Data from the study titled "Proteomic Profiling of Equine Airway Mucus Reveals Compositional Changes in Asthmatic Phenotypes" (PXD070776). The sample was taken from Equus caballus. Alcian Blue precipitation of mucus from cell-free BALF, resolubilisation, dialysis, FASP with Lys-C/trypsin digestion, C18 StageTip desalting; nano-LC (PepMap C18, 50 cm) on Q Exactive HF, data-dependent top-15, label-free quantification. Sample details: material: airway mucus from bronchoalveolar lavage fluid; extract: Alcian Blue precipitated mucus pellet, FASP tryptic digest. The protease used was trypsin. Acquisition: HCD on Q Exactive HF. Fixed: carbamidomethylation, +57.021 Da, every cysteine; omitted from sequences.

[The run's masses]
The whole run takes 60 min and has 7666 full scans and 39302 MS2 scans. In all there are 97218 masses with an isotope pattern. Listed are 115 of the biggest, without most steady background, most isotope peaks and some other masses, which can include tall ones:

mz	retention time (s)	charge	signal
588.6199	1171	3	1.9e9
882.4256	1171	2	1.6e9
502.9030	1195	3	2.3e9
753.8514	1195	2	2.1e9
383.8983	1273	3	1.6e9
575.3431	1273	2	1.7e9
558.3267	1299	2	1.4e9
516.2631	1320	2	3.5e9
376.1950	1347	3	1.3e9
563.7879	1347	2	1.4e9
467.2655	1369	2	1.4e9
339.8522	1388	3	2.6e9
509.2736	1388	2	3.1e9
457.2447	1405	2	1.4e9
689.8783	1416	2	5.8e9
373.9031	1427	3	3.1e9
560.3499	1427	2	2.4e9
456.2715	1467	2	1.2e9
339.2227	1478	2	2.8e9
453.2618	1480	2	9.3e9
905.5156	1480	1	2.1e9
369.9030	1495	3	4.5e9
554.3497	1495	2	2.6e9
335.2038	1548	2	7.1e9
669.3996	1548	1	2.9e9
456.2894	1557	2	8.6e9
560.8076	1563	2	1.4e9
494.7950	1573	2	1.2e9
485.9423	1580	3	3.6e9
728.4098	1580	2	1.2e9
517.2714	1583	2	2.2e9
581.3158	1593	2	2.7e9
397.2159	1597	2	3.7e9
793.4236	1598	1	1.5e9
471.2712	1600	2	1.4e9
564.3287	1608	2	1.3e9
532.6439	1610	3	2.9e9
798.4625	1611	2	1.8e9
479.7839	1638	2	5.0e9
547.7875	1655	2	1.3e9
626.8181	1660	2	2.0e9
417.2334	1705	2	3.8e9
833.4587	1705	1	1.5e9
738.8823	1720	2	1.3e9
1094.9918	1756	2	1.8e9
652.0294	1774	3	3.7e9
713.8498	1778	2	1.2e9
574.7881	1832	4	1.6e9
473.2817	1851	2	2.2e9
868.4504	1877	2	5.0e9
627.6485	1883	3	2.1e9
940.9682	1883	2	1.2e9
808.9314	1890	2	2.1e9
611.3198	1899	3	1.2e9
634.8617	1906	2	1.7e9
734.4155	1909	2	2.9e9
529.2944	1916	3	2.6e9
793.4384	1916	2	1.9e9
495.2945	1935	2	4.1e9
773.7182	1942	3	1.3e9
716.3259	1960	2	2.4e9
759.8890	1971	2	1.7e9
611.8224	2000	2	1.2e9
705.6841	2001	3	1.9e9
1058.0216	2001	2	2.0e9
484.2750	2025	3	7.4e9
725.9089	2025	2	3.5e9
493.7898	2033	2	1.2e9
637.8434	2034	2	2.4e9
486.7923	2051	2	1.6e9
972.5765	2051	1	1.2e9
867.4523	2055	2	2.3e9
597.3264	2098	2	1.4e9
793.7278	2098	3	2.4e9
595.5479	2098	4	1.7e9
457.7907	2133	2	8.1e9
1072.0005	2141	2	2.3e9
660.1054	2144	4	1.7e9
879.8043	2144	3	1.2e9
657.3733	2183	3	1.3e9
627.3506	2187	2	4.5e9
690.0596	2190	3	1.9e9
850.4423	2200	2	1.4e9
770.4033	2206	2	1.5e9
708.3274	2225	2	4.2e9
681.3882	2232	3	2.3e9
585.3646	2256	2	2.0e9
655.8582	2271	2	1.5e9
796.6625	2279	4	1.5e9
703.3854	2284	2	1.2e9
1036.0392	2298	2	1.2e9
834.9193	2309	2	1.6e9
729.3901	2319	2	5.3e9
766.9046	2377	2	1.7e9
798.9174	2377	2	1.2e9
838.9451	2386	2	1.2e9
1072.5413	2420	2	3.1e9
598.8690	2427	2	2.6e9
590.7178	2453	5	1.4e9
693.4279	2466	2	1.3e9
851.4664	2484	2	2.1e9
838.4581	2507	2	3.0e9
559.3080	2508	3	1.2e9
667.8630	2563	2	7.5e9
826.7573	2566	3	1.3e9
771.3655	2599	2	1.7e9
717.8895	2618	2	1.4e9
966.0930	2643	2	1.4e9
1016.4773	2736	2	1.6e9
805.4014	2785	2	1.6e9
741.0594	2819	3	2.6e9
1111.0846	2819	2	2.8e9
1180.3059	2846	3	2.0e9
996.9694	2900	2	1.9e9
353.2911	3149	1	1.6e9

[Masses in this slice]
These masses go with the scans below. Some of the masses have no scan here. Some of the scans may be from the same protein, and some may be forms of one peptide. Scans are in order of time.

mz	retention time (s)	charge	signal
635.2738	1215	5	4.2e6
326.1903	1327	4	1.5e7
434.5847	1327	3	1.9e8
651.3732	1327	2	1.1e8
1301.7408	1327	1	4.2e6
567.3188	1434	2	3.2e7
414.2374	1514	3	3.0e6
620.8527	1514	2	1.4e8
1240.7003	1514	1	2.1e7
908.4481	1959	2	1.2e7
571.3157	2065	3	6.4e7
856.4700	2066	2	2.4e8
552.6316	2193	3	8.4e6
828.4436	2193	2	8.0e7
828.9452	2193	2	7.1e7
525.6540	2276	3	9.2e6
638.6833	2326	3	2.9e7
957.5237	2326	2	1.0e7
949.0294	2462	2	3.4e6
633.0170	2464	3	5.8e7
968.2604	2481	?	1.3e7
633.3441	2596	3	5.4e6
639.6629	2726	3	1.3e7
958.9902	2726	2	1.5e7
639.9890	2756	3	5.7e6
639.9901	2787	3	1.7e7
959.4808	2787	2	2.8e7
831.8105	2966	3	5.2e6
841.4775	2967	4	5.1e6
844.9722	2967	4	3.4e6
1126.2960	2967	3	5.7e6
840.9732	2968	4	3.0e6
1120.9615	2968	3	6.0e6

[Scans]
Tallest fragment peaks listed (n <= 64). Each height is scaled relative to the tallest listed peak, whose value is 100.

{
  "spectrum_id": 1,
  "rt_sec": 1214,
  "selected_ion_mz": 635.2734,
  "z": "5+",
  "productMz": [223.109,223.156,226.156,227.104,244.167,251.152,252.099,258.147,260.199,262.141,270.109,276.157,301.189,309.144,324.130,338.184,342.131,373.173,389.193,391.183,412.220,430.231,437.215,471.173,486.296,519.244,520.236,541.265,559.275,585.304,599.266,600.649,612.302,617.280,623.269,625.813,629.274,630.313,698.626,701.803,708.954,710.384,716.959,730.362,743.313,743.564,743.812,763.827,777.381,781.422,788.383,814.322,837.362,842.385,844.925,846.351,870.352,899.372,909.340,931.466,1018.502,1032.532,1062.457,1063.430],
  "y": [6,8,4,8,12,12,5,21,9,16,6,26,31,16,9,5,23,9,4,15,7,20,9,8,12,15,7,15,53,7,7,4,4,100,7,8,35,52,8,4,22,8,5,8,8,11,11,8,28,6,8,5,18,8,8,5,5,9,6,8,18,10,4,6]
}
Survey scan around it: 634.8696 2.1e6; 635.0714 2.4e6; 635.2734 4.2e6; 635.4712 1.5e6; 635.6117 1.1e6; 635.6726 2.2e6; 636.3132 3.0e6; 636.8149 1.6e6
Candidates: not identified

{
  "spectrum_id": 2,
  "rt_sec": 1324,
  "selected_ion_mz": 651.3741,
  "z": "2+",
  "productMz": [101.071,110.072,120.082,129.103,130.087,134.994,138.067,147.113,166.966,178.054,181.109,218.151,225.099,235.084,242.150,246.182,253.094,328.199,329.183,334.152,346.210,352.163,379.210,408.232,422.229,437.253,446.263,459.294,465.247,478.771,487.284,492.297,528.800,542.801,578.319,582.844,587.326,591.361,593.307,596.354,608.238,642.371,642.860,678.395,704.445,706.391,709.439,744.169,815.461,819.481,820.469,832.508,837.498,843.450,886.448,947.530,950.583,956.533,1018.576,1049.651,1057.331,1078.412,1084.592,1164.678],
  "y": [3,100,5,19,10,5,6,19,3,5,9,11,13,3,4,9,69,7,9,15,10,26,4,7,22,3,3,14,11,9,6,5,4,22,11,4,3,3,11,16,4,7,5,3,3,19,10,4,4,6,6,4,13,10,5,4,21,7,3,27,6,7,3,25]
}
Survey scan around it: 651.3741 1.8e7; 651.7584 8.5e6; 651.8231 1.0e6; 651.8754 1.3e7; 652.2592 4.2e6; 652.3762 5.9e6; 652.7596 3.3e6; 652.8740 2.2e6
Candidates:
#1 HDVIQLHLQAK | secure
From: Lipid-binding serum glycoprotein N-terminal domain-containing protein (LOC106782421, A0A9L0TF36)
Explained peaks:
- 101.071: imm. Q
- 110.072: imm. H
- 129.103: y1-H2O
- 130.087: y1-NH3
- 147.113: y1
- 218.151: y2
- 225.099: a2
- 235.084: b2-H2O
- 242.150: int. IQ
- 253.094: b2
- 328.199: y3-H2O
- 329.183: y3-NH3
- 334.152: b3-H2O
- 346.210: y3
- 352.163: b3
- 379.210: int. QLH
- 422.229: b7(2+)
- 437.253: a4
- 459.294: y4
- 465.247: b4
- 478.771: b8(2+)
- 492.297: int. IQLH
- 542.801: b9(2+)
- 578.319: b10(2+)
- 582.844: y10(2+)
- 593.307: b5
- 596.354: y5
- 642.371: prec-H2O(2+)
- 642.860: prec-NH3(2+)
- 678.395: a6
- 706.391: b6
- 709.439: y6
- 815.461: a7
- 820.469: y7-NH3
- 837.498: y7
- 843.450: b7
- 950.583: y8
- 956.533: b8
- 1049.651: y9
- 1084.592: b9
- 1164.678: y10

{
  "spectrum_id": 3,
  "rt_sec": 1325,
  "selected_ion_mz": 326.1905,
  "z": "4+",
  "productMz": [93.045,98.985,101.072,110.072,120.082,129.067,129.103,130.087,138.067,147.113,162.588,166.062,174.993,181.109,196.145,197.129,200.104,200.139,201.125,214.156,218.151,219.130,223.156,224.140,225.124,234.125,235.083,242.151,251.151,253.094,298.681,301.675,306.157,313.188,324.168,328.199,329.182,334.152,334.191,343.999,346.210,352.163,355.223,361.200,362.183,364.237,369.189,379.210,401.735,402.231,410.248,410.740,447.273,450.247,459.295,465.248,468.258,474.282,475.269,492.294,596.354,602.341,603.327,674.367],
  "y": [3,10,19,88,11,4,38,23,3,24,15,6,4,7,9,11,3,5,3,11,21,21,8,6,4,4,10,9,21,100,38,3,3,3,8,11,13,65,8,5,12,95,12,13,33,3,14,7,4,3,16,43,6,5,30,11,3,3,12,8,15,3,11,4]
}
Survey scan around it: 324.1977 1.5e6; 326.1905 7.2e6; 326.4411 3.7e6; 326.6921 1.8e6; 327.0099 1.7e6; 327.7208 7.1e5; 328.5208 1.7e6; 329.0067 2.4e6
Same neutral mass as scan 2, at another charge and at about the same time. The peaks in common include that scan's b2, b3, b4, y1, y2, y3, y4 and y5.
Candidates:
#1 HDVIQLHLQAK | secure
From: Lipid-binding serum glycoprotein N-terminal domain-containing protein (LOC106782421, A0A9L0TF36)
Explained peaks:
- 101.072: imm. Q
- 110.072: imm. H
- 129.103: y1-H2O
- 130.087: y1-NH3
- 147.113: y1
- 200.104: int. QA
- 200.139: y2-H2O
- 201.125: y2-NH3
- 214.156: int. IQ-CO
- 218.151: y2
- 223.156: int. LH-CO
- 235.083: b2-H2O
- 242.151: int. IQ
- 251.151: int. LH
- 253.094: b2
- 298.681: y5(2+)
- 313.188: int. LQA
- 324.168: a3
- 328.199: y3-H2O
- 329.182: y3-NH3
- 334.152: b3-H2O
- 346.210: y3
- 352.163: b3
- 355.223: y6(2+)
- 364.237: int. LHL
- 379.210: int. QLH
- 410.740: y7-NH3(2+)
- 450.247: int. HLQA
- 459.295: y4
- 465.248: b4
- 492.294: int. IQLH
- 596.354: y5

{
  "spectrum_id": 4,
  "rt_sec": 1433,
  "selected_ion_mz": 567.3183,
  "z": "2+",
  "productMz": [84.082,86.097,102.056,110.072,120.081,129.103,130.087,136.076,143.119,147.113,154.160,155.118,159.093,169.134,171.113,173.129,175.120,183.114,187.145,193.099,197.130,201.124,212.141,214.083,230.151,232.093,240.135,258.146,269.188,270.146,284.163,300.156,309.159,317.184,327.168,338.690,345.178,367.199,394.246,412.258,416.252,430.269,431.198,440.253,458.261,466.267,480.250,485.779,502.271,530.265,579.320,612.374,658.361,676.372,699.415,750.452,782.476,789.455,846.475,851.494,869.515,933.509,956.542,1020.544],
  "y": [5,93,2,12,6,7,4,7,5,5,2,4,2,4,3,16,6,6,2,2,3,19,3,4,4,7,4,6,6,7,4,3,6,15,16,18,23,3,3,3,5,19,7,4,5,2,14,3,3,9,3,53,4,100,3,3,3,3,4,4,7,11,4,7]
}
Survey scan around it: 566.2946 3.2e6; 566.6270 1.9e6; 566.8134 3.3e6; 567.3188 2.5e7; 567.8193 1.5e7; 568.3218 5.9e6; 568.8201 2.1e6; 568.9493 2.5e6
Candidates:
#1 LSSGIPVSM[+15.9949]VK | secure
From: Lipid-binding serum glycoprotein N-terminal domain-containing protein (LOC106782421, A0A9L0TF36)
Explained peaks:
- 84.082: imm. K-NH3
- 86.097: imm. L/I
- 129.103: y1-H2O
- 130.087: y1-NH3
- 143.119: int. GI-CO
- 147.113: y1
- 169.134: int. PV-CO
- 171.113: int. GI
- 173.129: a2
- 183.114: b2-H2O
- 197.130: int. PV
- 201.124: b2
- 214.083: int. SSG-H2O
- 232.093: int. SSG
- 240.135: int. SGI-H2O
- 258.146: int. SGI
- 270.146: b3-H2O
- 284.163: int. PVS
- 317.184: a4
- 327.168: b4-H2O
- 338.690: y6(2+)
- 345.178: b4
- 416.252: y4-CH4SO
- 430.269: a5
- 431.198: int. PVSM[+15.9949]
- 440.253: b5-H2O
- 458.261: b5
- 480.250: y4
- 530.265: int. PVSM[+15.9949]V
- 579.320: y5
- 612.374: y6-CH4SO
- 658.361: y6-H2O
- 676.372: y6
- 782.476: y8-CH4SO
- 789.455: y7
- 846.475: y8
- 869.515: y9-CH4SO
- 933.509: y9
- 956.542: y10-CH4SO
- 1020.544: y10

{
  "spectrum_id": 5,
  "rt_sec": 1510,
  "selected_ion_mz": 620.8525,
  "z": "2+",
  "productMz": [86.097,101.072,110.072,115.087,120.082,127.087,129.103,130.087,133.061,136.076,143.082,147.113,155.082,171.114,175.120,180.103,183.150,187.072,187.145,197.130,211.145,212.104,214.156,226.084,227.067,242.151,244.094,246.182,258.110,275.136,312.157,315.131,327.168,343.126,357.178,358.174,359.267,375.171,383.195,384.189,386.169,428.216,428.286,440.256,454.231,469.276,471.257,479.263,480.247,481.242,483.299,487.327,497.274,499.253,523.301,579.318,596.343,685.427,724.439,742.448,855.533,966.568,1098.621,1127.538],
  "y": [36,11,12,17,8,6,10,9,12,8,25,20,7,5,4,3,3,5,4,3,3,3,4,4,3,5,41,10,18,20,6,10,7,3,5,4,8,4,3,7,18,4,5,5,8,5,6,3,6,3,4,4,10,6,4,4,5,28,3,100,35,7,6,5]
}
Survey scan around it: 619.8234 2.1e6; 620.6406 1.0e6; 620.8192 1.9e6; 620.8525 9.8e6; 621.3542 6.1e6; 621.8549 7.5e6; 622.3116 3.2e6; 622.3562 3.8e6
Candidates:
#1 AADQLGPTQIVK | secure
From: Lipid-binding serum glycoprotein N-terminal domain-containing protein (LOC106782421, A0A9L0TF36)
Explained peaks:
- 86.097: imm. L/I
- 101.072: imm. Q
- 115.087: a2
- 127.087: int. GP-CO
- 129.103: y1-H2O
- 130.087: y1-NH3
- 143.082: b2
- 147.113: y1
- 155.082: int. GP
- 171.114: int. LG
- 187.072: int. AD
- 214.156: int. QL-CO
- 242.151: int. QL
- 244.094: int. DQ
- 246.182: y2
- 258.110: b3
- 315.131: int. ADQ
- 327.168: int. PTQ
- 357.178: int. DQL
- 358.174: a4
- 359.267: y3
- 384.189: int. GPTQ
- 386.169: b4
- 428.216: int. ADQL
- 471.257: a5
- 481.242: b5-H2O
- 483.299: y9-H2O(2+)
- 487.327: y4
- 499.253: b5
- 685.427: y6
- 724.439: y7-H2O
- 742.448: y7
- 855.533: y8
- 966.568: y9-NH3
- 1098.621: y10

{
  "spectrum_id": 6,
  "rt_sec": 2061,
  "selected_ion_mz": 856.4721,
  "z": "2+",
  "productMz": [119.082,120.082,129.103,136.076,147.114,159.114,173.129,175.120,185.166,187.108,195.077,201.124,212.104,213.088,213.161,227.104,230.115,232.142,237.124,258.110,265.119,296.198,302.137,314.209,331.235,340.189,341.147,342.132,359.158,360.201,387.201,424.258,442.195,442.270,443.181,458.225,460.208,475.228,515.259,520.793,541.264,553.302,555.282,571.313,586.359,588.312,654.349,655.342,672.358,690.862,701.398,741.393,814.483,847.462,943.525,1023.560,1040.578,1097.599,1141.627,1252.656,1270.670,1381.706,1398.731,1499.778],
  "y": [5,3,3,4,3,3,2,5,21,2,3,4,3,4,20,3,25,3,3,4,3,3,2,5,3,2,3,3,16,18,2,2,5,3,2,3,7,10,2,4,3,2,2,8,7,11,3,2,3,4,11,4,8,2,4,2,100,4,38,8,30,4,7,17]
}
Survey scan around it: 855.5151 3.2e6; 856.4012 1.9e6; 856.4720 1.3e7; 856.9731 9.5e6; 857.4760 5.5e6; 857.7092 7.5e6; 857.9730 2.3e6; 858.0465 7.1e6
Candidates:
#1 IVTQETPELLLDQGR | secure
From: Lipid-binding serum glycoprotein N-terminal domain-containing protein (LOC106782421, A0A9L0TF36)
Explained peaks:
- 173.129: int. VT-CO
- 175.120: y1
- 185.166: a2
- 201.124: int. VT
- 212.104: int. TQ-H2O
- 213.161: b2
- 227.104: int. PE
- 230.115: int. TQ
- 232.142: y2
- 258.110: int. QE
- 296.198: b3-H2O
- 314.209: b3
- 340.189: int. PEL
- 341.147: int. TQE-H2O
- 359.158: int. TQE
- 360.201: y3
- 424.258: b4-H2O
- 442.270: b4
- 458.225: int. VTQE
- 460.208: int. TQET
- 475.228: y4
- 520.793: y9(2+)
- 553.302: b5-H2O
- 571.313: b5
- 588.312: y5
- 654.349: b6-H2O
- 672.358: b6
- 690.862: y12-H2O(2+)
- 701.398: y6
- 741.393: y13-H2O(2+)
- 814.483: y7
- 847.462: prec-H2O(2+)
- 943.525: y8
- 1023.560: y9-NH3
- 1040.578: y9
- 1141.627: y10
- 1252.656: y11-H2O
- 1270.670: y11
- 1381.706: y12-NH3
- 1398.731: y12
- 1499.778: y13

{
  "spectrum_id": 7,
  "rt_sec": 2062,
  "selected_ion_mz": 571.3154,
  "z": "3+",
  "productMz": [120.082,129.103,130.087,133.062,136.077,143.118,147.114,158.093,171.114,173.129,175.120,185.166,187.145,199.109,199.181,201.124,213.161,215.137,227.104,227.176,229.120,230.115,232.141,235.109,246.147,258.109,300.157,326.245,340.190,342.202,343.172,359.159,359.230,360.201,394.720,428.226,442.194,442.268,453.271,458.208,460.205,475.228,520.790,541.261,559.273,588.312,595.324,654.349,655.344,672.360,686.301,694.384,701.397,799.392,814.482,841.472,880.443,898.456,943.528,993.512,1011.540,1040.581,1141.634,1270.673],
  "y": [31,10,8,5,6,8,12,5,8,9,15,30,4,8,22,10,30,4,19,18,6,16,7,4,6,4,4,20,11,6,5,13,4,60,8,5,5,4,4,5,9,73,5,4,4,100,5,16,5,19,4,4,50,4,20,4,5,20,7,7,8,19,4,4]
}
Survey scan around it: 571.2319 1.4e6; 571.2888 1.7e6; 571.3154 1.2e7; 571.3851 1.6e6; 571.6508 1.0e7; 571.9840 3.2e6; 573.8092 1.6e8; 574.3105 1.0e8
Same neutral mass as scan 6, in a different charge state and at about the same time. Shared peaks include that scan's y5, y6, y7, y8, y9, y9(2+), y10 and y11.
Candidates:
#1 IVTQETPELLLDQGR | secure
From: Lipid-binding serum glycoprotein N-terminal domain-containing protein (LOC106782421, A0A9L0TF36)
Explained peaks:
- 158.093: y1-NH3
- 171.114: int. TP-CO
- 173.129: int. VT-CO
- 175.120: y1
- 185.166: a2
- 199.109: int. TP
- 199.181: int. LL-CO
- 201.124: int. VT
- 213.161: b2
- 227.104: int. PE
- 227.176: int. LL
- 229.120: int. LD
- 230.115: int. TQ
- 232.141: y2
- 258.109: int. QE
- 340.190: int. PEL
- 342.202: int. LLD
- 343.172: y3-NH3
- 359.159: int. TQE
- 360.201: y3
- 442.268: b4
- 453.271: int. PELL
- 460.205: int. TQET
- 475.228: y4
- 520.790: y9(2+)
- 588.312: y5
- 654.349: b6-H2O
- 672.360: b6
- 701.397: y6
- 814.482: y7
- 880.443: b8-H2O
- 898.456: b8
- 943.528: y8
- 1011.540: b9
- 1040.581: y9
- 1141.634: y10
- 1270.673: y11

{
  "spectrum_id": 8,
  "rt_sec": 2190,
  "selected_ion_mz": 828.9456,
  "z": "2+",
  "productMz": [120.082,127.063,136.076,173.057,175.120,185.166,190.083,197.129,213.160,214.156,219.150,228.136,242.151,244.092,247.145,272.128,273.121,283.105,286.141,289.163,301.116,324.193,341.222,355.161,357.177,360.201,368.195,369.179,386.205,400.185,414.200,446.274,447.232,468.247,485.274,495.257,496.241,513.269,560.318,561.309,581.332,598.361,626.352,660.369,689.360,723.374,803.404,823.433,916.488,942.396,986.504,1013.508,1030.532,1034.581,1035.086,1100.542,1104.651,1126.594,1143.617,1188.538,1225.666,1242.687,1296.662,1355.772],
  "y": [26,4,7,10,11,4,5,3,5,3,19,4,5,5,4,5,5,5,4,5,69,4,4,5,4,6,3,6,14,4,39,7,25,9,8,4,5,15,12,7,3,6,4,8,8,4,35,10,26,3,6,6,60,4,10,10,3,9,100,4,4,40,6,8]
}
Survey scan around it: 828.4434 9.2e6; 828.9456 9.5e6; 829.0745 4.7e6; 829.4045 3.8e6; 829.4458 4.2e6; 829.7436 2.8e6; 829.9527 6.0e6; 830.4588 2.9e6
Candidates:
#1 GDQLVLNLNEISANR via the M+1 peak | secure
From: Lipid-binding serum glycoprotein N-terminal domain-containing protein (LOC106782421, A0A9L0TF36)
Explained peaks:
- 173.057: b2
- 175.120: y1
- 185.166: int. LV-CO
- 213.160: int. LV
- 214.156: int. QL-CO
- 228.136: int. LN
- 242.151: int. QL
- 244.092: int. DQ
- 273.121: a3
- 283.105: b3-H2O
- 289.163: y2
- 301.116: b3
- 341.222: int. QLV
- 357.177: int. DQL
- 360.201: y3
- 386.205: a4
- 414.200: b4
- 447.232: y4
- 485.274: a5
- 495.257: b5-H2O
- 496.241: b5-NH3
- 513.269: b5
- 560.318: y5
- 598.361: a6
- 626.352: b6
- 689.360: y6
- 723.374: b7-NH3
- 803.404: y7
- 916.488: y8
- 1013.508: y9-NH3
- 1030.532: y9
- 1126.594: y10-NH3
- 1143.617: y10
- 1225.666: y11-NH3
- 1242.687: y11
- 1355.772: y12

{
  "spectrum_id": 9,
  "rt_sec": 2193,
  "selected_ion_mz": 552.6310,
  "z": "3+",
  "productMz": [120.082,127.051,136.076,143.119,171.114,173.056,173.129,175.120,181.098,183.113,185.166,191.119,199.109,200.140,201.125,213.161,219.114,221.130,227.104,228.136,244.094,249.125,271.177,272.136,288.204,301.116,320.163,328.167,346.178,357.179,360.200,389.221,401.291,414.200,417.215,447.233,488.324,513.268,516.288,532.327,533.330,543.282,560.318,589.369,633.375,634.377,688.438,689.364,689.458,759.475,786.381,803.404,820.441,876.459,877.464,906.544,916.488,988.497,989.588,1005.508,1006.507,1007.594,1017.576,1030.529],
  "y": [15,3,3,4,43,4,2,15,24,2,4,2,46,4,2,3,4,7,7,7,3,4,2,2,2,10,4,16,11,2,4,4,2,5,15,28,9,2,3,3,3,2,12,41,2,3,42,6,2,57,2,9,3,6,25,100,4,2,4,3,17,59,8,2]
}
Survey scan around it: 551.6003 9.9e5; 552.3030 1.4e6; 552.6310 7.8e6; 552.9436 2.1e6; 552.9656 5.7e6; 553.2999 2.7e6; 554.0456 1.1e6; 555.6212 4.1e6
Candidates:
#1 GDQLVLNLNEISANR | probable
From: Lipid-binding serum glycoprotein N-terminal domain-containing protein (LOC106782421, A0A9L0TF36)
Explained peaks:
- 173.056: b2
- 175.120: y1
- 272.136: y2-NH3
- 301.116: b3
- 360.200: y3
- 414.200: b4
- 447.233: y4
- 513.268: b5
- 560.318: y5
- 689.364: y6
- 786.381: y7-NH3
- 803.404: y7
- 916.488: y8
- 1030.529: y9

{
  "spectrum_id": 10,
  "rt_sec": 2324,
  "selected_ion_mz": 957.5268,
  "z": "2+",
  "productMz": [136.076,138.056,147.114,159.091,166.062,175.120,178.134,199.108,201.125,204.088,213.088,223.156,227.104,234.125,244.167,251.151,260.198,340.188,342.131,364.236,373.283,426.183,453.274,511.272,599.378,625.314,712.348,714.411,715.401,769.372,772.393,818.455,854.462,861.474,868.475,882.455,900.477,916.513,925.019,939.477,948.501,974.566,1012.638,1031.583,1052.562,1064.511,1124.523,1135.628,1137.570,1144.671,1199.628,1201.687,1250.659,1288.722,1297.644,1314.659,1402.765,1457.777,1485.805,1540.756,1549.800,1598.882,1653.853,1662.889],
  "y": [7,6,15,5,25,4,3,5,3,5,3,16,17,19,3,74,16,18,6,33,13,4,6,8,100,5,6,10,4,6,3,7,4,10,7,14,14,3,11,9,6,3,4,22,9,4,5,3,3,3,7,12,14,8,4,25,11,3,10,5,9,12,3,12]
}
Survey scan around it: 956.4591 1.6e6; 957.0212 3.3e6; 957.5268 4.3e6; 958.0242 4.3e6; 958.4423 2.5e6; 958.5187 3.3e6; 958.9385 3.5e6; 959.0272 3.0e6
Candidates:
#1 IHLM[+15.9949]NSGIGLFDPELLK via the M+1 peak | secure
From: Lipid-binding serum glycoprotein N-terminal domain-containing protein (LOC106782421, A0A9L0TF36)
Explained peaks:
- 147.114: y1
- 199.108: int. PE-CO
- 213.088: int. DP
- 223.156: a2
- 227.104: int. PE
- 251.151: b2
- 260.198: y2
- 340.188: int. PEL
- 342.131: int. DPE
- 364.236: b3
- 373.283: y3
- 453.274: int. PELL
- 511.272: b4
- 599.378: y5
- 625.314: b5
- 712.348: b6
- 714.411: y6
- 769.372: b7
- 818.455: b8-CH4SO
- 854.462: a8
- 861.474: y7
- 868.475: y16-CH4SO(2+)
- 882.455: b8
- 900.477: y16(2+)
- 925.019: prec-CH4SO(2+)
- 939.477: b9
- 948.501: prec-NH3(2+)
- 974.566: y8
- 1031.583: y9
- 1052.562: b10
- 1135.628: b11-CH4SO
- 1144.671: y10
- 1199.628: b11
- 1201.687: y11
- 1250.659: b12-CH4SO
- 1288.722: y12
- 1314.659: b12
- 1402.765: y13
- 1485.805: y14-CH4SO
- 1540.756: b14
- 1549.800: y14
- 1598.882: y15-CH4SO
- 1653.853: b15
- 1662.889: y15

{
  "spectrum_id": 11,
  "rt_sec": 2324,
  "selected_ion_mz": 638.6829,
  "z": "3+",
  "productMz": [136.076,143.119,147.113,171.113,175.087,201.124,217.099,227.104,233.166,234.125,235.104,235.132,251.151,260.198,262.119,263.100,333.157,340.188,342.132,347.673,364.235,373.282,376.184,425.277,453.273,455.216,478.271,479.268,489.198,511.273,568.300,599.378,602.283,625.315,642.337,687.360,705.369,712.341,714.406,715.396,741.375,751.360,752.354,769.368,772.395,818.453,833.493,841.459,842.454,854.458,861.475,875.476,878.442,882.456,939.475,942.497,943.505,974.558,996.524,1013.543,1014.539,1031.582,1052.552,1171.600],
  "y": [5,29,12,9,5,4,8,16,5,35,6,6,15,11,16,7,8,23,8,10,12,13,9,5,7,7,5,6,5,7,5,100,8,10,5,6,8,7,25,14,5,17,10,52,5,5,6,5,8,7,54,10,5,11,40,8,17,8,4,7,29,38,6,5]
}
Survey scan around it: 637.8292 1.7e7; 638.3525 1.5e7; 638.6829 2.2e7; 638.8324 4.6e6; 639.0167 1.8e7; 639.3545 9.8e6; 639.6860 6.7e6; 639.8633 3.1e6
Candidates:
#1 IHLM[+15.9949]NSGIGLFDPELLK via the M+1 peak | secure
From: Lipid-binding serum glycoprotein N-terminal domain-containing protein (LOC106782421, A0A9L0TF36)
Explained peaks:
- 143.119: int. GI-CO
- 147.113: y1
- 171.113: int. GI
- 227.104: int. PE
- 251.151: b2
- 260.198: y2
- 340.188: int. PEL
- 342.132: int. DPE
- 347.673: b6-H2O(2+)
- 364.235: b3
- 373.282: y3
- 376.184: b7-H2O(2+)
- 453.273: int. PELL
- 455.216: int. DPEL
- 479.268: y8-NH3(2+)
- 489.198: int. FDPE
- 511.273: b4
- 599.378: y5
- 625.315: b5
- 705.369: b7-CH4SO
- 712.341: b6
- 714.406: y6
- 741.375: a7
- 751.360: b7-H2O
- 769.368: b7
- 818.453: b8-CH4SO
- 854.458: a8
- 861.475: y7
- 875.476: b9-CH4SO
- 882.456: b8
- 939.475: b9
- 974.558: y8
- 1031.582: y9
- 1052.552: b10

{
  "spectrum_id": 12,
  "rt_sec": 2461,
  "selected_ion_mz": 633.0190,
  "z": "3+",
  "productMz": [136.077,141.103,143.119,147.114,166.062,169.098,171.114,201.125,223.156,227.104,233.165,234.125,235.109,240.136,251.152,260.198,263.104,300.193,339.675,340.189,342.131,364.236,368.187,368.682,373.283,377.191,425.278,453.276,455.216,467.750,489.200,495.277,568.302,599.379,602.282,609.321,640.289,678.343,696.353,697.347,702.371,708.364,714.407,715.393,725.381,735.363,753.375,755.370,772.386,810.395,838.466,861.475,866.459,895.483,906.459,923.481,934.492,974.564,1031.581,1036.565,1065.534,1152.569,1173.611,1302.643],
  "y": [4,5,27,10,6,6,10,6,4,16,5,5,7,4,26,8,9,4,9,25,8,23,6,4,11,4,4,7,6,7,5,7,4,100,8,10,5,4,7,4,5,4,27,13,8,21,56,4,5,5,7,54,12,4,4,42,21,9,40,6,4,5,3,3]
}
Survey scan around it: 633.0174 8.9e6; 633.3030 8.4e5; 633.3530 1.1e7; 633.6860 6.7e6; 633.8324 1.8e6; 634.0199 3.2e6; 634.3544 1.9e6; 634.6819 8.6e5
Candidates:
#1 IHLMNSGIGLFDPELLK | secure
From: Lipid-binding serum glycoprotein N-terminal domain-containing protein (LOC106782421, A0A9L0TF36)
Explained peaks:
- 143.119: int. GI-CO
- 147.114: y1
- 171.114: int. GI
- 223.156: a2
- 227.104: int. PE
- 235.109: int. FD-CO
- 251.152: b2
- 260.198: y2
- 263.104: int. FD
- 300.193: y5(2+)
- 339.675: b6-H2O(2+)
- 340.189: int. PEL
- 342.131: int. DPE
- 364.236: b3
- 368.187: b7-H2O(2+)
- 368.682: b7-NH3(2+)
- 373.283: y3
- 377.191: b7(2+)
- 453.276: int. PELL
- 455.216: int. DPEL
- 489.200: int. FDPE
- 495.277: b4
- 599.379: y5
- 609.321: b5
- 678.343: b6-H2O
- 696.353: b6
- 714.407: y6
- 725.381: a7
- 735.363: b7-H2O
- 753.375: b7
- 838.466: a8
- 861.475: y7
- 866.459: b8
- 895.483: a9
- 906.459: b9-NH3
- 923.481: b9
- 974.564: y8
- 1031.581: y9
- 1036.565: b10

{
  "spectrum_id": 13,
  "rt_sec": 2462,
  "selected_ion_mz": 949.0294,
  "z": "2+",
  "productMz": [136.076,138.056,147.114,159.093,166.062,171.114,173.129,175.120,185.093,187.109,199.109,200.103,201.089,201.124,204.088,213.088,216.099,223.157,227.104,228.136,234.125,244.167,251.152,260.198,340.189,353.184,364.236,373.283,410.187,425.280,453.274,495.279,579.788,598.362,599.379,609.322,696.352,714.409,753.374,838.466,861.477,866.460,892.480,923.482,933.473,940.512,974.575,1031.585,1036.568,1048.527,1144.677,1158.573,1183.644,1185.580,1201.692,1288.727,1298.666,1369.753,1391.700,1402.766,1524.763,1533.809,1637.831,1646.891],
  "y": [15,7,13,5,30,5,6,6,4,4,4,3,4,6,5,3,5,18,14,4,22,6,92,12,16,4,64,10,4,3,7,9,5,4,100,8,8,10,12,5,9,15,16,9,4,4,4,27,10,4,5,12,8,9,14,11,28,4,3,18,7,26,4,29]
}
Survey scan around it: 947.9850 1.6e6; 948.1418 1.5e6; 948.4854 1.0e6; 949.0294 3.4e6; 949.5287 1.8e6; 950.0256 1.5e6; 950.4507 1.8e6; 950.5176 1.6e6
The same neutral mass as scan 12, at another charge and at about the same time. Recurring here: that scan's b10, y1, y2, y3, y5, y6, y7 and y9.
Candidates:
#1 IHLMNSGIGLFDPELLK | probable
From: Lipid-binding serum glycoprotein N-terminal domain-containing protein (LOC106782421, A0A9L0TF36)
Explained peaks:
- 147.114: y1
- 171.114: int. GI
- 185.093: int. DP-CO
- 199.109: int. PE-CO
- 213.088: int. DP
- 223.157: a2
- 227.104: int. PE
- 228.136: int. GIG
- 251.152: b2
- 260.198: y2
- 340.189: int. PEL
- 364.236: b3
- 373.283: y3
- 453.274: int. PELL
- 495.279: b4
- 599.379: y5
- 609.322: b5
- 696.352: b6
- 714.409: y6
- 753.374: b7
- 838.466: a8
- 861.477: y7
- 866.460: b8
- 892.480: y16(2+)
- 923.482: b9
- 940.512: prec-NH3(2+)
- 1031.585: y9
- 1036.568: b10
- 1144.677: y10
- 1183.644: b11
- 1201.692: y11
- 1288.727: y12
- 1298.666: b12
- 1402.766: y13
- 1524.763: b14
- 1533.809: y14
- 1637.831: b15
- 1646.891: y15

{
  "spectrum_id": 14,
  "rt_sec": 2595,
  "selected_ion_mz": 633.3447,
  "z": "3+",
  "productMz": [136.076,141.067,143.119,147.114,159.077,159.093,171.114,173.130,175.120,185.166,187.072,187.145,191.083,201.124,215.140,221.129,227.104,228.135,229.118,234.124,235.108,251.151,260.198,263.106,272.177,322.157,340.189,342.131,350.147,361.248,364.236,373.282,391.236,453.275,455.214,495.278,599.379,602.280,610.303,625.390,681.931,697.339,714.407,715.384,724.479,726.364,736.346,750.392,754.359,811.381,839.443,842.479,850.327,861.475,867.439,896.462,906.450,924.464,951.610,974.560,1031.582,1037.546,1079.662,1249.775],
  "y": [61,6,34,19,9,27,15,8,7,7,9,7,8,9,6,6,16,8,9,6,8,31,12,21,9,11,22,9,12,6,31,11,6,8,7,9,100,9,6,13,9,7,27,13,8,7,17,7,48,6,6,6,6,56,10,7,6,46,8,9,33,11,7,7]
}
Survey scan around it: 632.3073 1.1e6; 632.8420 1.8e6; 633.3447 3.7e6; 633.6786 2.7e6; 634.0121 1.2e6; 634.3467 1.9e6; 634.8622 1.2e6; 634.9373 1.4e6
Compared with scan 13, the neutral mass is about 0.97 Da heavier. Shared peaks include scan 13's b4, y1, y2, y3, y5, y6, y7 and y9. Shifted by that mass: that scan's b5 to 610.303, b7 to 754.359, b8 to 867.439, b9 to 924.464, b10 to 1037.546.
Candidates:
#1 IHLMN[+0.9840]SGIGLFDPELLK | secure
From: Lipid-binding serum glycoprotein N-terminal domain-containing protein (LOC106782421, A0A9L0TF36)
Explained peaks:
- 143.119: int. GI-CO
- 147.114: y1
- 171.114: int. GI
- 187.145: y3(2+)
- 227.104: int. PE
- 228.135: int. GIG
- 235.108: int. FD-CO
- 251.151: b2
- 260.198: y2
- 263.106: int. FD
- 340.189: int. PEL
- 342.131: int. DPE
- 364.236: b3
- 373.282: y3
- 453.275: int. PELL
- 455.214: int. DPEL
- 495.278: b4
- 599.379: y5
- 610.303: b5
- 697.339: b6
- 714.407: y6
- 726.364: a7
- 736.346: b7-H2O
- 754.359: b7
- 839.443: a8
- 861.475: y7
- 867.439: b8
- 906.450: b9-H2O
- 924.464: b9
- 974.560: y8
- 1031.582: y9
- 1037.546: b10

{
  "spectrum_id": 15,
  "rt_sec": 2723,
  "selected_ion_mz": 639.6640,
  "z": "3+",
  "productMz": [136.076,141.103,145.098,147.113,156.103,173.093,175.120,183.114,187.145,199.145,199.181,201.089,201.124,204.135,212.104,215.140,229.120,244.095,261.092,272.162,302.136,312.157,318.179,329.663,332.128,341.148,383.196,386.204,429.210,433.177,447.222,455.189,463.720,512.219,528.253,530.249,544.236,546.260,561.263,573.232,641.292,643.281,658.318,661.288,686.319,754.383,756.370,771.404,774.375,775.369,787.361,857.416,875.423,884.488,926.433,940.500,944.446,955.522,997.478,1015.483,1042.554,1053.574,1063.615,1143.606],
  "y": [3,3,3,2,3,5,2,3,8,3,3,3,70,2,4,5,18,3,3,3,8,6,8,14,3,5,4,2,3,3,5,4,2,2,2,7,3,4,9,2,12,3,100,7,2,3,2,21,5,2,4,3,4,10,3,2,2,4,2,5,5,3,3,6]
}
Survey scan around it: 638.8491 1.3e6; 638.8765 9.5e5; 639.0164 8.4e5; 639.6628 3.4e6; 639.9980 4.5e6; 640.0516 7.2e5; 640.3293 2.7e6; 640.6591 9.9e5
Candidates:
#1 DITAEMLTSALLPNENGK | secure
From: Lipid-binding serum glycoprotein N-terminal domain-containing protein (LOC106782421, A0A9L0TF36)
Explained peaks:
- 145.098: int. TA-CO
- 147.113: y1
- 173.093: int. TA
- 187.145: int. IT-CO
- 201.089: int. AE
- 201.124: a2
- 204.135: y2
- 212.104: int. PN
- 215.140: int. IT
- 229.120: b2
- 244.095: int. NE
- 261.092: int. EM
- 272.162: int. SAL
- 302.136: int. TAE
- 312.157: b3-H2O
- 318.179: y3
- 329.663: y6(2+)
- 332.128: int. AEM
- 341.148: int. PNE
- 383.196: b4-H2O
- 386.204: y7(2+)
- 429.210: y4-H2O
- 433.177: int. TAEM
- 447.222: y4
- 455.189: int. PNEN
- 530.249: b5
- 544.236: y5-NH3
- 561.263: y5
- 641.292: y6-NH3
- 643.281: b6-H2O
- 658.318: y6
- 661.288: b6
- 754.383: y7-NH3
- 756.370: b7-H2O
- 771.404: y7
- 774.375: b7
- 857.416: b8-H2O
- 875.423: b8
- 884.488: y8
- 944.446: b9-H2O
- 955.522: y9
- 1015.483: b10-H2O
- 1042.554: y10
- 1143.606: y11

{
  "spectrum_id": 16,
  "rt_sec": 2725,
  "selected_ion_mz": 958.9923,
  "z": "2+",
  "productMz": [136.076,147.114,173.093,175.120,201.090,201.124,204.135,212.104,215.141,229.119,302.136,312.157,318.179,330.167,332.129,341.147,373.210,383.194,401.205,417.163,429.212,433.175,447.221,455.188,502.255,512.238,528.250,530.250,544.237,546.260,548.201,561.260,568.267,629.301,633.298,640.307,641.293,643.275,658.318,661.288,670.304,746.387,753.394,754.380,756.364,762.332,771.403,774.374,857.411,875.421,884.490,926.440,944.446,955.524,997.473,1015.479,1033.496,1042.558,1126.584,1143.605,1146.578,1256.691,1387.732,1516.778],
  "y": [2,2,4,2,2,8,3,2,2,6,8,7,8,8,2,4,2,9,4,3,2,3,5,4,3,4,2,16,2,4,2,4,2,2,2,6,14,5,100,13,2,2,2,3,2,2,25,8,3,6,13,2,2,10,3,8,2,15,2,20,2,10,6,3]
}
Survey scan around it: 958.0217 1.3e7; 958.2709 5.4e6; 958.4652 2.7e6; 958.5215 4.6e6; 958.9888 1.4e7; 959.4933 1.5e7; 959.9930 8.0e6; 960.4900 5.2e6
The same neutral mass as scan 15, at another charge and at about the same time. Shared peaks include scan 15's y4, y5, y6, y7, y8, y9, y10 and y11.
Candidates:
#1 DITAEMLTSALLPNENGK | secure
From: Lipid-binding serum glycoprotein N-terminal domain-containing protein (LOC106782421, A0A9L0TF36)
Explained peaks:
- 147.114: y1
- 173.093: int. TA
- 201.090: int. AE
- 201.124: a2
- 204.135: y2
- 212.104: int. PN
- 215.141: int. IT
- 229.119: b2
- 302.136: int. TAE
- 312.157: b3-H2O
- 318.179: y3
- 330.167: b3
- 332.129: int. AEM
- 341.147: int. PNE
- 373.210: a4
- 383.194: b4-H2O
- 401.205: b4
- 429.212: y4-H2O
- 433.175: int. TAEM
- 447.221: y4
- 455.188: int. PNEN
- 502.255: a5
- 512.238: b5-H2O
- 530.250: b5
- 544.237: y5-NH3
- 561.260: y5
- 633.298: a6
- 640.307: y6-H2O
- 641.293: y6-NH3
- 643.275: b6-H2O
- 658.318: y6
- 661.288: b6
- 753.394: y7-H2O
- 754.380: y7-NH3
- 756.364: b7-H2O
- 771.403: y7
- 774.374: b7
- 857.411: b8-H2O
- 875.421: b8
- 884.490: y8
- 944.446: b9-H2O
- 955.524: y9
- 1015.479: b10-H2O
- 1033.496: b10
- 1042.558: y10
- 1126.584: y11-NH3
- 1143.605: y11
- 1146.578: b11
- 1256.691: y12
- 1387.732: y13
- 1516.778: y14

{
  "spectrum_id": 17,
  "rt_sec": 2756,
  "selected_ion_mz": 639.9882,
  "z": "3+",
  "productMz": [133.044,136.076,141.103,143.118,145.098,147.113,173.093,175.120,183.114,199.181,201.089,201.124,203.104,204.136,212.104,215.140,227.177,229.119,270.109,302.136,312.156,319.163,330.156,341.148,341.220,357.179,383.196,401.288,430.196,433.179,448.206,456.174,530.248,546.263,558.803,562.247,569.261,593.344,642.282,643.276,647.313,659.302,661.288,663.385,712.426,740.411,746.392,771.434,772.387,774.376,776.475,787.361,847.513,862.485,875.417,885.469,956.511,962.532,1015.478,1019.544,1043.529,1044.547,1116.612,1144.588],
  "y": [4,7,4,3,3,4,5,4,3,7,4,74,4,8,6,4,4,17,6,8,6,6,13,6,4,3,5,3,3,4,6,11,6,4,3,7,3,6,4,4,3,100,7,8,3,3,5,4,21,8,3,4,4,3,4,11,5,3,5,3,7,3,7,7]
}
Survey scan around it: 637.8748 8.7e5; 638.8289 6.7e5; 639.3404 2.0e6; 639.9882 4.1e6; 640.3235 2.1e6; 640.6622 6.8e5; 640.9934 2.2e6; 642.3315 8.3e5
Relative to scan 15, this peptide measures about 0.97 Da heavier. Recurring here: that scan's b2, b5, b6, b7, b8, y1 and y2. Shifted by that mass, divided by the ion's charge: scan 15's y4 to 448.206, y5 to 562.247, y6 to 659.302, y6(2+) to 330.156, y7 to 772.387.
Candidates:
#1 DITAEMLTSALLPNEN[+0.9840]GK | secure
From: Lipid-binding serum glycoprotein N-terminal domain-containing protein (LOC106782421, A0A9L0TF36)
Explained peaks:
- 145.098: int. TA-CO
- 147.113: y1
- 173.093: int. TA
- 199.181: int. LL-CO
- 201.089: int. AE
- 201.124: a2
- 204.136: y2
- 212.104: int. PN
- 215.140: int. IT
- 227.177: int. LL
- 229.119: b2
- 302.136: y3-NH3
- 312.156: b3-H2O
- 319.163: y3
- 330.156: y6(2+)
- 341.148: int. PNE
- 383.196: b4-H2O
- 430.196: y4-H2O
- 433.179: int. TAEM
- 448.206: y4
- 456.174: int. PNEN[+0.9840]
- 530.248: b5
- 562.247: y5
- 642.282: y6-NH3
- 643.276: b6-H2O
- 659.302: y6
- 661.288: b6
- 772.387: y7
- 774.376: b7
- 875.417: b8
- 885.469: y8
- 956.511: y9
- 1015.478: b10-H2O
- 1043.529: y10
- 1144.588: y11

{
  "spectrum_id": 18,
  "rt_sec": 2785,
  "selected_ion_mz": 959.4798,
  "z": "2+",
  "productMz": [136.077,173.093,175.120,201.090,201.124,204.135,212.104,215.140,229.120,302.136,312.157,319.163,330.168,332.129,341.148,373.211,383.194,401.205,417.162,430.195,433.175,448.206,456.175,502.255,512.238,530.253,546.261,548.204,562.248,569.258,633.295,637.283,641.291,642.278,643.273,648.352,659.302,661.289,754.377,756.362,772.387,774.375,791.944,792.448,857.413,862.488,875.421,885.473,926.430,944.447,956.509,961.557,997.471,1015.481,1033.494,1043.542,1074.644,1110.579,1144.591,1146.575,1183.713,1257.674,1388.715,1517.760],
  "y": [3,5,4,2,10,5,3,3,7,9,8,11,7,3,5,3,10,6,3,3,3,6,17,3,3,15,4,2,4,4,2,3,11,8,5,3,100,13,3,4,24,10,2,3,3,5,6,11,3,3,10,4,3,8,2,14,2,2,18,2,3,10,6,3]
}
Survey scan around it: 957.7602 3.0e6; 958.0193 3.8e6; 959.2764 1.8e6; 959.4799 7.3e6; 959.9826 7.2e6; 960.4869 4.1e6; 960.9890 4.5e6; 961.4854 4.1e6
The same neutral mass as scan 17, at another charge and at about the same time. The peaks in common include scan 17's y4, y5, y6, y7, y8, y9, y10 and y11.
Candidates:
#1 DITAEMLTSALLPNEN[+0.9840]GK | secure
From: Lipid-binding serum glycoprotein N-terminal domain-containing protein (LOC106782421, A0A9L0TF36)
Explained peaks:
- 173.093: int. TA
- 201.090: int. AE
- 201.124: a2
- 204.135: y2
- 212.104: int. PN
- 215.140: int. IT
- 229.120: b2
- 302.136: y3-NH3
- 312.157: b3-H2O
- 319.163: y3
- 330.168: b3
- 332.129: int. AEM
- 341.148: int. PNE
- 373.211: a4
- 383.194: b4-H2O
- 401.205: b4
- 430.195: y4-H2O
- 433.175: int. TAEM
- 448.206: y4
- 456.175: int. PNEN[+0.9840]
- 502.255: a5
- 512.238: b5-H2O
- 530.253: b5
- 562.248: y5
- 633.295: a6
- 641.291: y6-H2O
- 642.278: y6-NH3
- 643.273: b6-H2O
- 659.302: y6
- 661.289: b6
- 754.377: y7-H2O
- 756.362: b7-H2O
- 772.387: y7
- 774.375: b7
- 857.413: b8-H2O
- 875.421: b8
- 885.473: y8
- 944.447: b9-H2O
- 956.509: y9
- 1015.481: b10-H2O
- 1033.494: b10
- 1043.542: y10
- 1144.591: y11
- 1146.575: b11
- 1257.674: y12
- 1388.715: y13
- 1517.760: y14

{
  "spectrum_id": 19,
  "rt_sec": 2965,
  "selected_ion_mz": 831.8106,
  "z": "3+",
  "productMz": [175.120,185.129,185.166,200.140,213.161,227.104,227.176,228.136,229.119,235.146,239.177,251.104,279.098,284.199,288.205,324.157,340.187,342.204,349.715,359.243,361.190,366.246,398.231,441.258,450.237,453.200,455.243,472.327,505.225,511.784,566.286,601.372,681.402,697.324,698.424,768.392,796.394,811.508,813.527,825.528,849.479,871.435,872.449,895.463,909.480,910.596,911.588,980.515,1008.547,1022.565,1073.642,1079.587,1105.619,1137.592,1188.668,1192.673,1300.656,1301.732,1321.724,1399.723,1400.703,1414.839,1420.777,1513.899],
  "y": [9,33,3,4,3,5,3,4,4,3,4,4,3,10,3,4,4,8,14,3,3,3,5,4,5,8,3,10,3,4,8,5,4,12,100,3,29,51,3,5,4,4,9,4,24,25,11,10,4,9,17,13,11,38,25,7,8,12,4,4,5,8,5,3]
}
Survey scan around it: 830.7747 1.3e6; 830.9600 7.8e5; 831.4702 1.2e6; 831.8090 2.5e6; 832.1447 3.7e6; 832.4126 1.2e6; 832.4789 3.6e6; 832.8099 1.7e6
Candidates:
#1 ALVPPEELMVLLDYVLPELALR | secure
From: Lipid-binding serum glycoprotein N-terminal domain-containing protein (LOC106782421, A0A9L0TF36)
Explained peaks:
- 175.120: y1
- 185.129: b2
- 185.166: int. LV-CO
- 213.161: int. LV
- 227.104: int. PE
- 227.176: int. LL
- 229.119: int. LD
- 251.104: int. DY-CO
- 279.098: int. DY
- 284.199: b3
- 288.205: y2
- 324.157: int. PPE
- 340.187: int. LPE
- 342.204: int. LLD
- 349.715: y6(2+)
- 359.243: y3
- 453.200: int. PPEE
- 472.327: y4
- 566.286: int. PPEEL
- 601.372: y5
- 681.402: y6-NH3
- 697.324: int. PPEELM
- 698.424: y6
- 811.508: y7
- 849.479: b8
- 980.515: b9
- 1073.642: y9
- 1079.587: b10
- 1105.619: y19(2+)
- 1188.668: y10
- 1192.673: b11
- 1414.839: y12
- 1420.777: b13
- 1513.899: y13

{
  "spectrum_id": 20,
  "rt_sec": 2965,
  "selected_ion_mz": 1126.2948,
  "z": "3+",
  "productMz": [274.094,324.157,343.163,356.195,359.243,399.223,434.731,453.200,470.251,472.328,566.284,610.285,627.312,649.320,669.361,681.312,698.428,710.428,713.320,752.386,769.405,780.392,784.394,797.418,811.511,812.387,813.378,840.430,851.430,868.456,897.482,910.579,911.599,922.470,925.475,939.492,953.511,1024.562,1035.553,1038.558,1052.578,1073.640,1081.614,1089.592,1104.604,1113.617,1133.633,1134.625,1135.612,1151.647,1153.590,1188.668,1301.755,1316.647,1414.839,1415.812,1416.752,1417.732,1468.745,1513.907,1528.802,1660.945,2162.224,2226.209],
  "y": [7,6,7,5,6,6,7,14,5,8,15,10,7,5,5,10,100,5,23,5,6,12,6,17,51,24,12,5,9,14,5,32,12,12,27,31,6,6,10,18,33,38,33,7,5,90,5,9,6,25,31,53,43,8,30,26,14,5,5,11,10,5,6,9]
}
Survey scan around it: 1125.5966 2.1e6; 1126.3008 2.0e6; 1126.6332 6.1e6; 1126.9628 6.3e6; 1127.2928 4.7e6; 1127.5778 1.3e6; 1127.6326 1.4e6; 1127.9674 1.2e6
Relative to scan 19, the neutral mass is about 883.45 Da heavier. The two peak together, so the shorter may have broken off the longer in the ion source. Shared peaks include scan 19's y3, y4, y6, y7, y9, y10, y12 and y13.
Candidates:
#1 QDVVNAAVAALVPPEELM[+15.9949]VLLDYVLPELALR | secure
From: Lipid-binding serum glycoprotein N-terminal domain-containing protein (LOC106782421, A0A9L0TF36)
Explained peaks:
- 324.157: int. PPE
- 343.163: b3
- 356.195: int. VNAA
- 359.243: y3
- 453.200: int. PPEE
- 472.328: y4
- 566.284: int. PPEEL
- 610.285: b6-NH3
- 627.312: b6
- 698.428: y6
- 713.320: int. PPEELM[+15.9949]
- 780.392: b8-NH3
- 797.418: b8
- 811.511: y7
- 851.430: b9-NH3
- 868.456: b9
- 910.579: y8
- 922.470: b10-NH3
- 939.492: b10
- 1035.553: b11-NH3
- 1052.578: b11
- 1073.640: y9
- 1081.614: y19-CH4SO(2+)
- 1104.604: y19-H2O(2+)
- 1113.617: y19(2+)
- 1133.633: b12-H2O
- 1134.625: b12-NH3
- 1151.647: b12
- 1188.668: y10
- 1301.755: y11
- 1414.839: y12
- 1513.907: y13
- 1660.945: y14
- 2162.224: y19-CH4SO
- 2226.209: y19

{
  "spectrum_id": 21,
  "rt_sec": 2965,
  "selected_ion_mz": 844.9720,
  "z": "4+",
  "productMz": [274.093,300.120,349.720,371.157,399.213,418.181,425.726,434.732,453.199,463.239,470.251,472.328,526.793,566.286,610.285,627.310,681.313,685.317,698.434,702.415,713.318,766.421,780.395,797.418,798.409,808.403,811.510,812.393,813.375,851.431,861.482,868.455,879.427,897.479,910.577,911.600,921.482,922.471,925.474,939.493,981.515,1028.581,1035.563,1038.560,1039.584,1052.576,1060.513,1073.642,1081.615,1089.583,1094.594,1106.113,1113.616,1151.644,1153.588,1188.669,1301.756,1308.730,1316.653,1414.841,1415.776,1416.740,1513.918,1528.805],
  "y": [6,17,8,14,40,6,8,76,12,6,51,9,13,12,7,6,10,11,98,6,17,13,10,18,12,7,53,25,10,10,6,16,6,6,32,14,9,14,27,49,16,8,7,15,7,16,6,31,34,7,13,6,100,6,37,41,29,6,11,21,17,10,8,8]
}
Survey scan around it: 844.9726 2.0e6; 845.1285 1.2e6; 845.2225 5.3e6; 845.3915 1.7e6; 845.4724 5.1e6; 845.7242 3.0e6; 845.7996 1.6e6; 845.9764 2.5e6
The same neutral mass as scan 20, at another charge and at about the same time. Shared peaks include that scan's y7, y8, y9, y10, y11, y12, y13 and y19(2+).
Candidates:
#1 QDVVNAAVAALVPPEELM[+15.9949]VLLDYVLPELALR | secure
From: Lipid-binding serum glycoprotein N-terminal domain-containing protein (LOC106782421, A0A9L0TF36)
Explained peaks:
- 349.720: y6(2+)
- 453.199: int. PPEE
- 472.328: y4
- 566.286: int. PPEEL
- 610.285: b6-NH3
- 627.310: b6
- 698.434: y6
- 713.318: int. PPEELM[+15.9949]
- 780.395: b8-NH3
- 797.418: b8
- 811.510: y7
- 851.431: b9-NH3
- 868.455: b9
- 910.577: y8
- 921.482: b10-H2O
- 922.471: b10-NH3
- 939.493: b10
- 1035.563: b11-NH3
- 1052.576: b11
- 1073.642: y9
- 1081.615: y19-CH4SO(2+)
- 1113.616: y19(2+)
- 1151.644: b12
- 1188.669: y10
- 1301.756: y11
- 1414.841: y12
- 1513.918: y13

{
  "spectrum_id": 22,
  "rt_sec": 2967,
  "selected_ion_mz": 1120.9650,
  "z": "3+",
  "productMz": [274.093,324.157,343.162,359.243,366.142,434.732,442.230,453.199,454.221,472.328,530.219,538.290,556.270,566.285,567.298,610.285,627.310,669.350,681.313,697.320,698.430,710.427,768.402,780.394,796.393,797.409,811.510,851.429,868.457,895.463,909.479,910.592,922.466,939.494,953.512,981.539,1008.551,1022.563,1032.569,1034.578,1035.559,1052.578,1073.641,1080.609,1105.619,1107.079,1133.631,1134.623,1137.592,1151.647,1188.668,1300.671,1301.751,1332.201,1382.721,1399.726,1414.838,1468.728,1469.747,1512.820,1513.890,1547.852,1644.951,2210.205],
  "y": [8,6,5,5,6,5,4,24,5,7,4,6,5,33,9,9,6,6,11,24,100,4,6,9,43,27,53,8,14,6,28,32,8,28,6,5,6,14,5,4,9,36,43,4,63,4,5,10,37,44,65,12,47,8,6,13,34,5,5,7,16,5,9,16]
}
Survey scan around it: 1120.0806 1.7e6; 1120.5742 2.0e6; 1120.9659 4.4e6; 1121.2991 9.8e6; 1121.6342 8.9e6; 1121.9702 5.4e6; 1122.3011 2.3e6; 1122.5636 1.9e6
Against scan 21, the neutral mass is about 15.99 Da lighter. Shared peaks include that scan's y4, y6, y7, y9, y10, y11, y12 and y13. Shifted by that mass, divided by the ion's charge: scan 21's y19(2+) to 1105.619.
Candidates:
#1 QDVVNAAVAALVPPEELMVLLDYVLPELALR | secure
From: Lipid-binding serum glycoprotein N-terminal domain-containing protein (LOC106782421, A0A9L0TF36)
Explained peaks:
- 324.157: int. PPE
- 343.162: b3
- 359.243: y3
- 442.230: b4
- 453.199: int. PPEE
- 472.328: y4
- 556.270: b5
- 566.285: int. PPEEL
- 610.285: b6-NH3
- 627.310: b6
- 681.313: b7-NH3
- 698.430: y6
- 780.394: b8-NH3
- 797.409: b8
- 811.510: y7
- 851.429: b9-NH3
- 868.457: b9
- 922.466: b10-NH3
- 939.494: b10
- 1008.551: y17(2+)
- 1034.578: b11-H2O
- 1035.559: b11-NH3
- 1052.578: b11
- 1073.641: y9
- 1105.619: y19(2+)
- 1133.631: b12-H2O
- 1134.623: b12-NH3
- 1151.647: b12
- 1188.668: y10
- 1301.751: y11
- 1414.838: y12
- 1513.890: y13
- 1644.951: y14
- 2210.205: y19

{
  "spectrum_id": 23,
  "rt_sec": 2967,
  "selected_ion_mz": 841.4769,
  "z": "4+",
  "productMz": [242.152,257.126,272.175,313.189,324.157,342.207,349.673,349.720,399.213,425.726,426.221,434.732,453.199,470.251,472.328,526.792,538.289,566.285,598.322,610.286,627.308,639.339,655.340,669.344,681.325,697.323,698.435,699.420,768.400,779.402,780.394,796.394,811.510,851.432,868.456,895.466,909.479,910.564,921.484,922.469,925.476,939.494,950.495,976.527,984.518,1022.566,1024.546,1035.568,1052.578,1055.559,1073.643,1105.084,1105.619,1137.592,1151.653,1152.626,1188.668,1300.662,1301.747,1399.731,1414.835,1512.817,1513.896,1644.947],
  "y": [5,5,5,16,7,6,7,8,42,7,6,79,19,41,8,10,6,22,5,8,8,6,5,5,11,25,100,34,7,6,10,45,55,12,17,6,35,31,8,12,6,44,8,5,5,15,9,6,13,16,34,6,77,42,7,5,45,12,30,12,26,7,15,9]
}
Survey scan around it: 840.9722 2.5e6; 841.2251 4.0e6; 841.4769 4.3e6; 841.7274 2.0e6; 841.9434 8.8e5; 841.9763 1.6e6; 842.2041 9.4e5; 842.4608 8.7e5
Candidates:
#1 QDVVNAAVAALVPPEELMVLLDYVLPELALR via the M+2 peak | secure
From: Lipid-binding serum glycoprotein N-terminal domain-containing protein (LOC106782421, A0A9L0TF36)
Explained peaks:
- 242.152: int. AAV
- 257.126: int. NAA
- 313.189: int. VVN
- 324.157: int. PPE
- 342.207: int. LLD
- 349.720: y6(2+)
- 453.199: int. PPEE
- 472.328: y4
- 566.285: int. PPEEL
- 610.286: b6-NH3
- 627.308: b6
- 681.325: b7-NH3
- 697.323: int. PPEELM
- 779.402: b8-H2O
- 780.394: b8-NH3
- 811.510: y7
- 851.432: b9-NH3
- 868.456: b9
- 910.564: y8
- 921.484: b10-H2O
- 922.469: b10-NH3
- 939.494: b10
- 1052.578: b11
- 1073.643: y9
- 1105.619: y19(2+)
- 1151.653: b12
- 1188.668: y10
- 1301.747: y11
- 1414.835: y12
- 1513.896: y13
- 1644.947: y14

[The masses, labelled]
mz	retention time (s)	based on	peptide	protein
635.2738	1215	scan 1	not assigned	-
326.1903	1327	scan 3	HDVIQLHLQAK	Lipid-binding serum glycoprotein N-terminal domain-containing protein (A0A9L0TF36)
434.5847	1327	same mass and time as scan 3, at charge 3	HDVIQLHLQAK	Lipid-binding serum glycoprotein N-terminal domain-containing protein (A0A9L0TF36)
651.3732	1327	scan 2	HDVIQLHLQAK	Lipid-binding serum glycoprotein N-terminal domain-containing protein (A0A9L0TF36)
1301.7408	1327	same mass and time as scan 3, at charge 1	HDVIQLHLQAK	Lipid-binding serum glycoprotein N-terminal domain-containing protein (A0A9L0TF36)
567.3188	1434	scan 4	LSSGIPVSM[+15.9949]VK	Lipid-binding serum glycoprotein N-terminal domain-containing protein (A0A9L0TF36)
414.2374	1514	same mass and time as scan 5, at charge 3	AADQLGPTQIVK	Lipid-binding serum glycoprotein N-terminal domain-containing protein (A0A9L0TF36)
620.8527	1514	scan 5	AADQLGPTQIVK	Lipid-binding serum glycoprotein N-terminal domain-containing protein (A0A9L0TF36)
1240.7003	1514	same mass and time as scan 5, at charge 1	AADQLGPTQIVK	Lipid-binding serum glycoprotein N-terminal domain-containing protein (A0A9L0TF36)
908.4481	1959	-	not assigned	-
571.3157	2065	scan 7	IVTQETPELLLDQGR	Lipid-binding serum glycoprotein N-terminal domain-containing protein (A0A9L0TF36)
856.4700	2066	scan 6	IVTQETPELLLDQGR	Lipid-binding serum glycoprotein N-terminal domain-containing protein (A0A9L0TF36)
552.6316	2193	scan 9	GDQLVLNLNEISANR	Lipid-binding serum glycoprotein N-terminal domain-containing protein (A0A9L0TF36)
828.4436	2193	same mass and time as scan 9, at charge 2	GDQLVLNLNEISANR	Lipid-binding serum glycoprotein N-terminal domain-containing protein (A0A9L0TF36)
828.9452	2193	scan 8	GDQLVLNLNEISANR via the M+1 peak	Lipid-binding serum glycoprotein N-terminal domain-containing protein (A0A9L0TF36)
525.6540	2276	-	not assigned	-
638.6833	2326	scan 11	IHLM[+15.9949]NSGIGLFDPELLK via the M+1 peak	Lipid-binding serum glycoprotein N-terminal domain-containing protein (A0A9L0TF36)
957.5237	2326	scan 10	IHLM[+15.9949]NSGIGLFDPELLK via the M+1 peak	Lipid-binding serum glycoprotein N-terminal domain-containing protein (A0A9L0TF36)
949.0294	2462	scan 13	IHLMNSGIGLFDPELLK	Lipid-binding serum glycoprotein N-terminal domain-containing protein (A0A9L0TF36)
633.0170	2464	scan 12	IHLMNSGIGLFDPELLK	Lipid-binding serum glycoprotein N-terminal domain-containing protein (A0A9L0TF36)
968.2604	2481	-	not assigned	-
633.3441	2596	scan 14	IHLMN[+0.9840]SGIGLFDPELLK	Lipid-binding serum glycoprotein N-terminal domain-containing protein (A0A9L0TF36)
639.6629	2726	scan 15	DITAEMLTSALLPNENGK	Lipid-binding serum glycoprotein N-terminal domain-containing protein (A0A9L0TF36)
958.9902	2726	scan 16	DITAEMLTSALLPNENGK	Lipid-binding serum glycoprotein N-terminal domain-containing protein (A0A9L0TF36)
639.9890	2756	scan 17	DITAEMLTSALLPNEN[+0.9840]GK	Lipid-binding serum glycoprotein N-terminal domain-containing protein (A0A9L0TF36)
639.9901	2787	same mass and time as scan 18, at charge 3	DITAEMLTSALLPNEN[+0.9840]GK	Lipid-binding serum glycoprotein N-terminal domain-containing protein (A0A9L0TF36)
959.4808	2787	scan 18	DITAEMLTSALLPNEN[+0.9840]GK	Lipid-binding serum glycoprotein N-terminal domain-containing protein (A0A9L0TF36)
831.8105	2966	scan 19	ALVPPEELMVLLDYVLPELALR	Lipid-binding serum glycoprotein N-terminal domain-containing protein (A0A9L0TF36)
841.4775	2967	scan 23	QDVVNAAVAALVPPEELMVLLDYVLPELALR via the M+2 peak	Lipid-binding serum glycoprotein N-terminal domain-containing protein (A0A9L0TF36)
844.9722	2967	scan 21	QDVVNAAVAALVPPEELM[+15.9949]VLLDYVLPELALR	Lipid-binding serum glycoprotein N-terminal domain-containing protein (A0A9L0TF36)
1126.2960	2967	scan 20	QDVVNAAVAALVPPEELM[+15.9949]VLLDYVLPELALR	Lipid-binding serum glycoprotein N-terminal domain-containing protein (A0A9L0TF36)
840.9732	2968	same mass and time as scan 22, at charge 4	QDVVNAAVAALVPPEELMVLLDYVLPELALR	Lipid-binding serum glycoprotein N-terminal domain-containing protein (A0A9L0TF36)
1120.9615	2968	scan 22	QDVVNAAVAALVPPEELMVLLDYVLPELALR	Lipid-binding serum glycoprotein N-terminal domain-containing protein (A0A9L0TF36)

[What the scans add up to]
- Scans 2, 3, 4, 5, 6, 7, 8, 9, 10, 11, 12, 13, 14, 15, 16, 17, 18, 19, 20, 21, 22 and 23: 9 peptides of Lipid-binding serum glycoprotein N-terminal domain-containing protein (LOC106782421, A0A9L0TF36). These scans cover residues 240-250, 285-315, 327-353 and 391-451 of its 474 residues.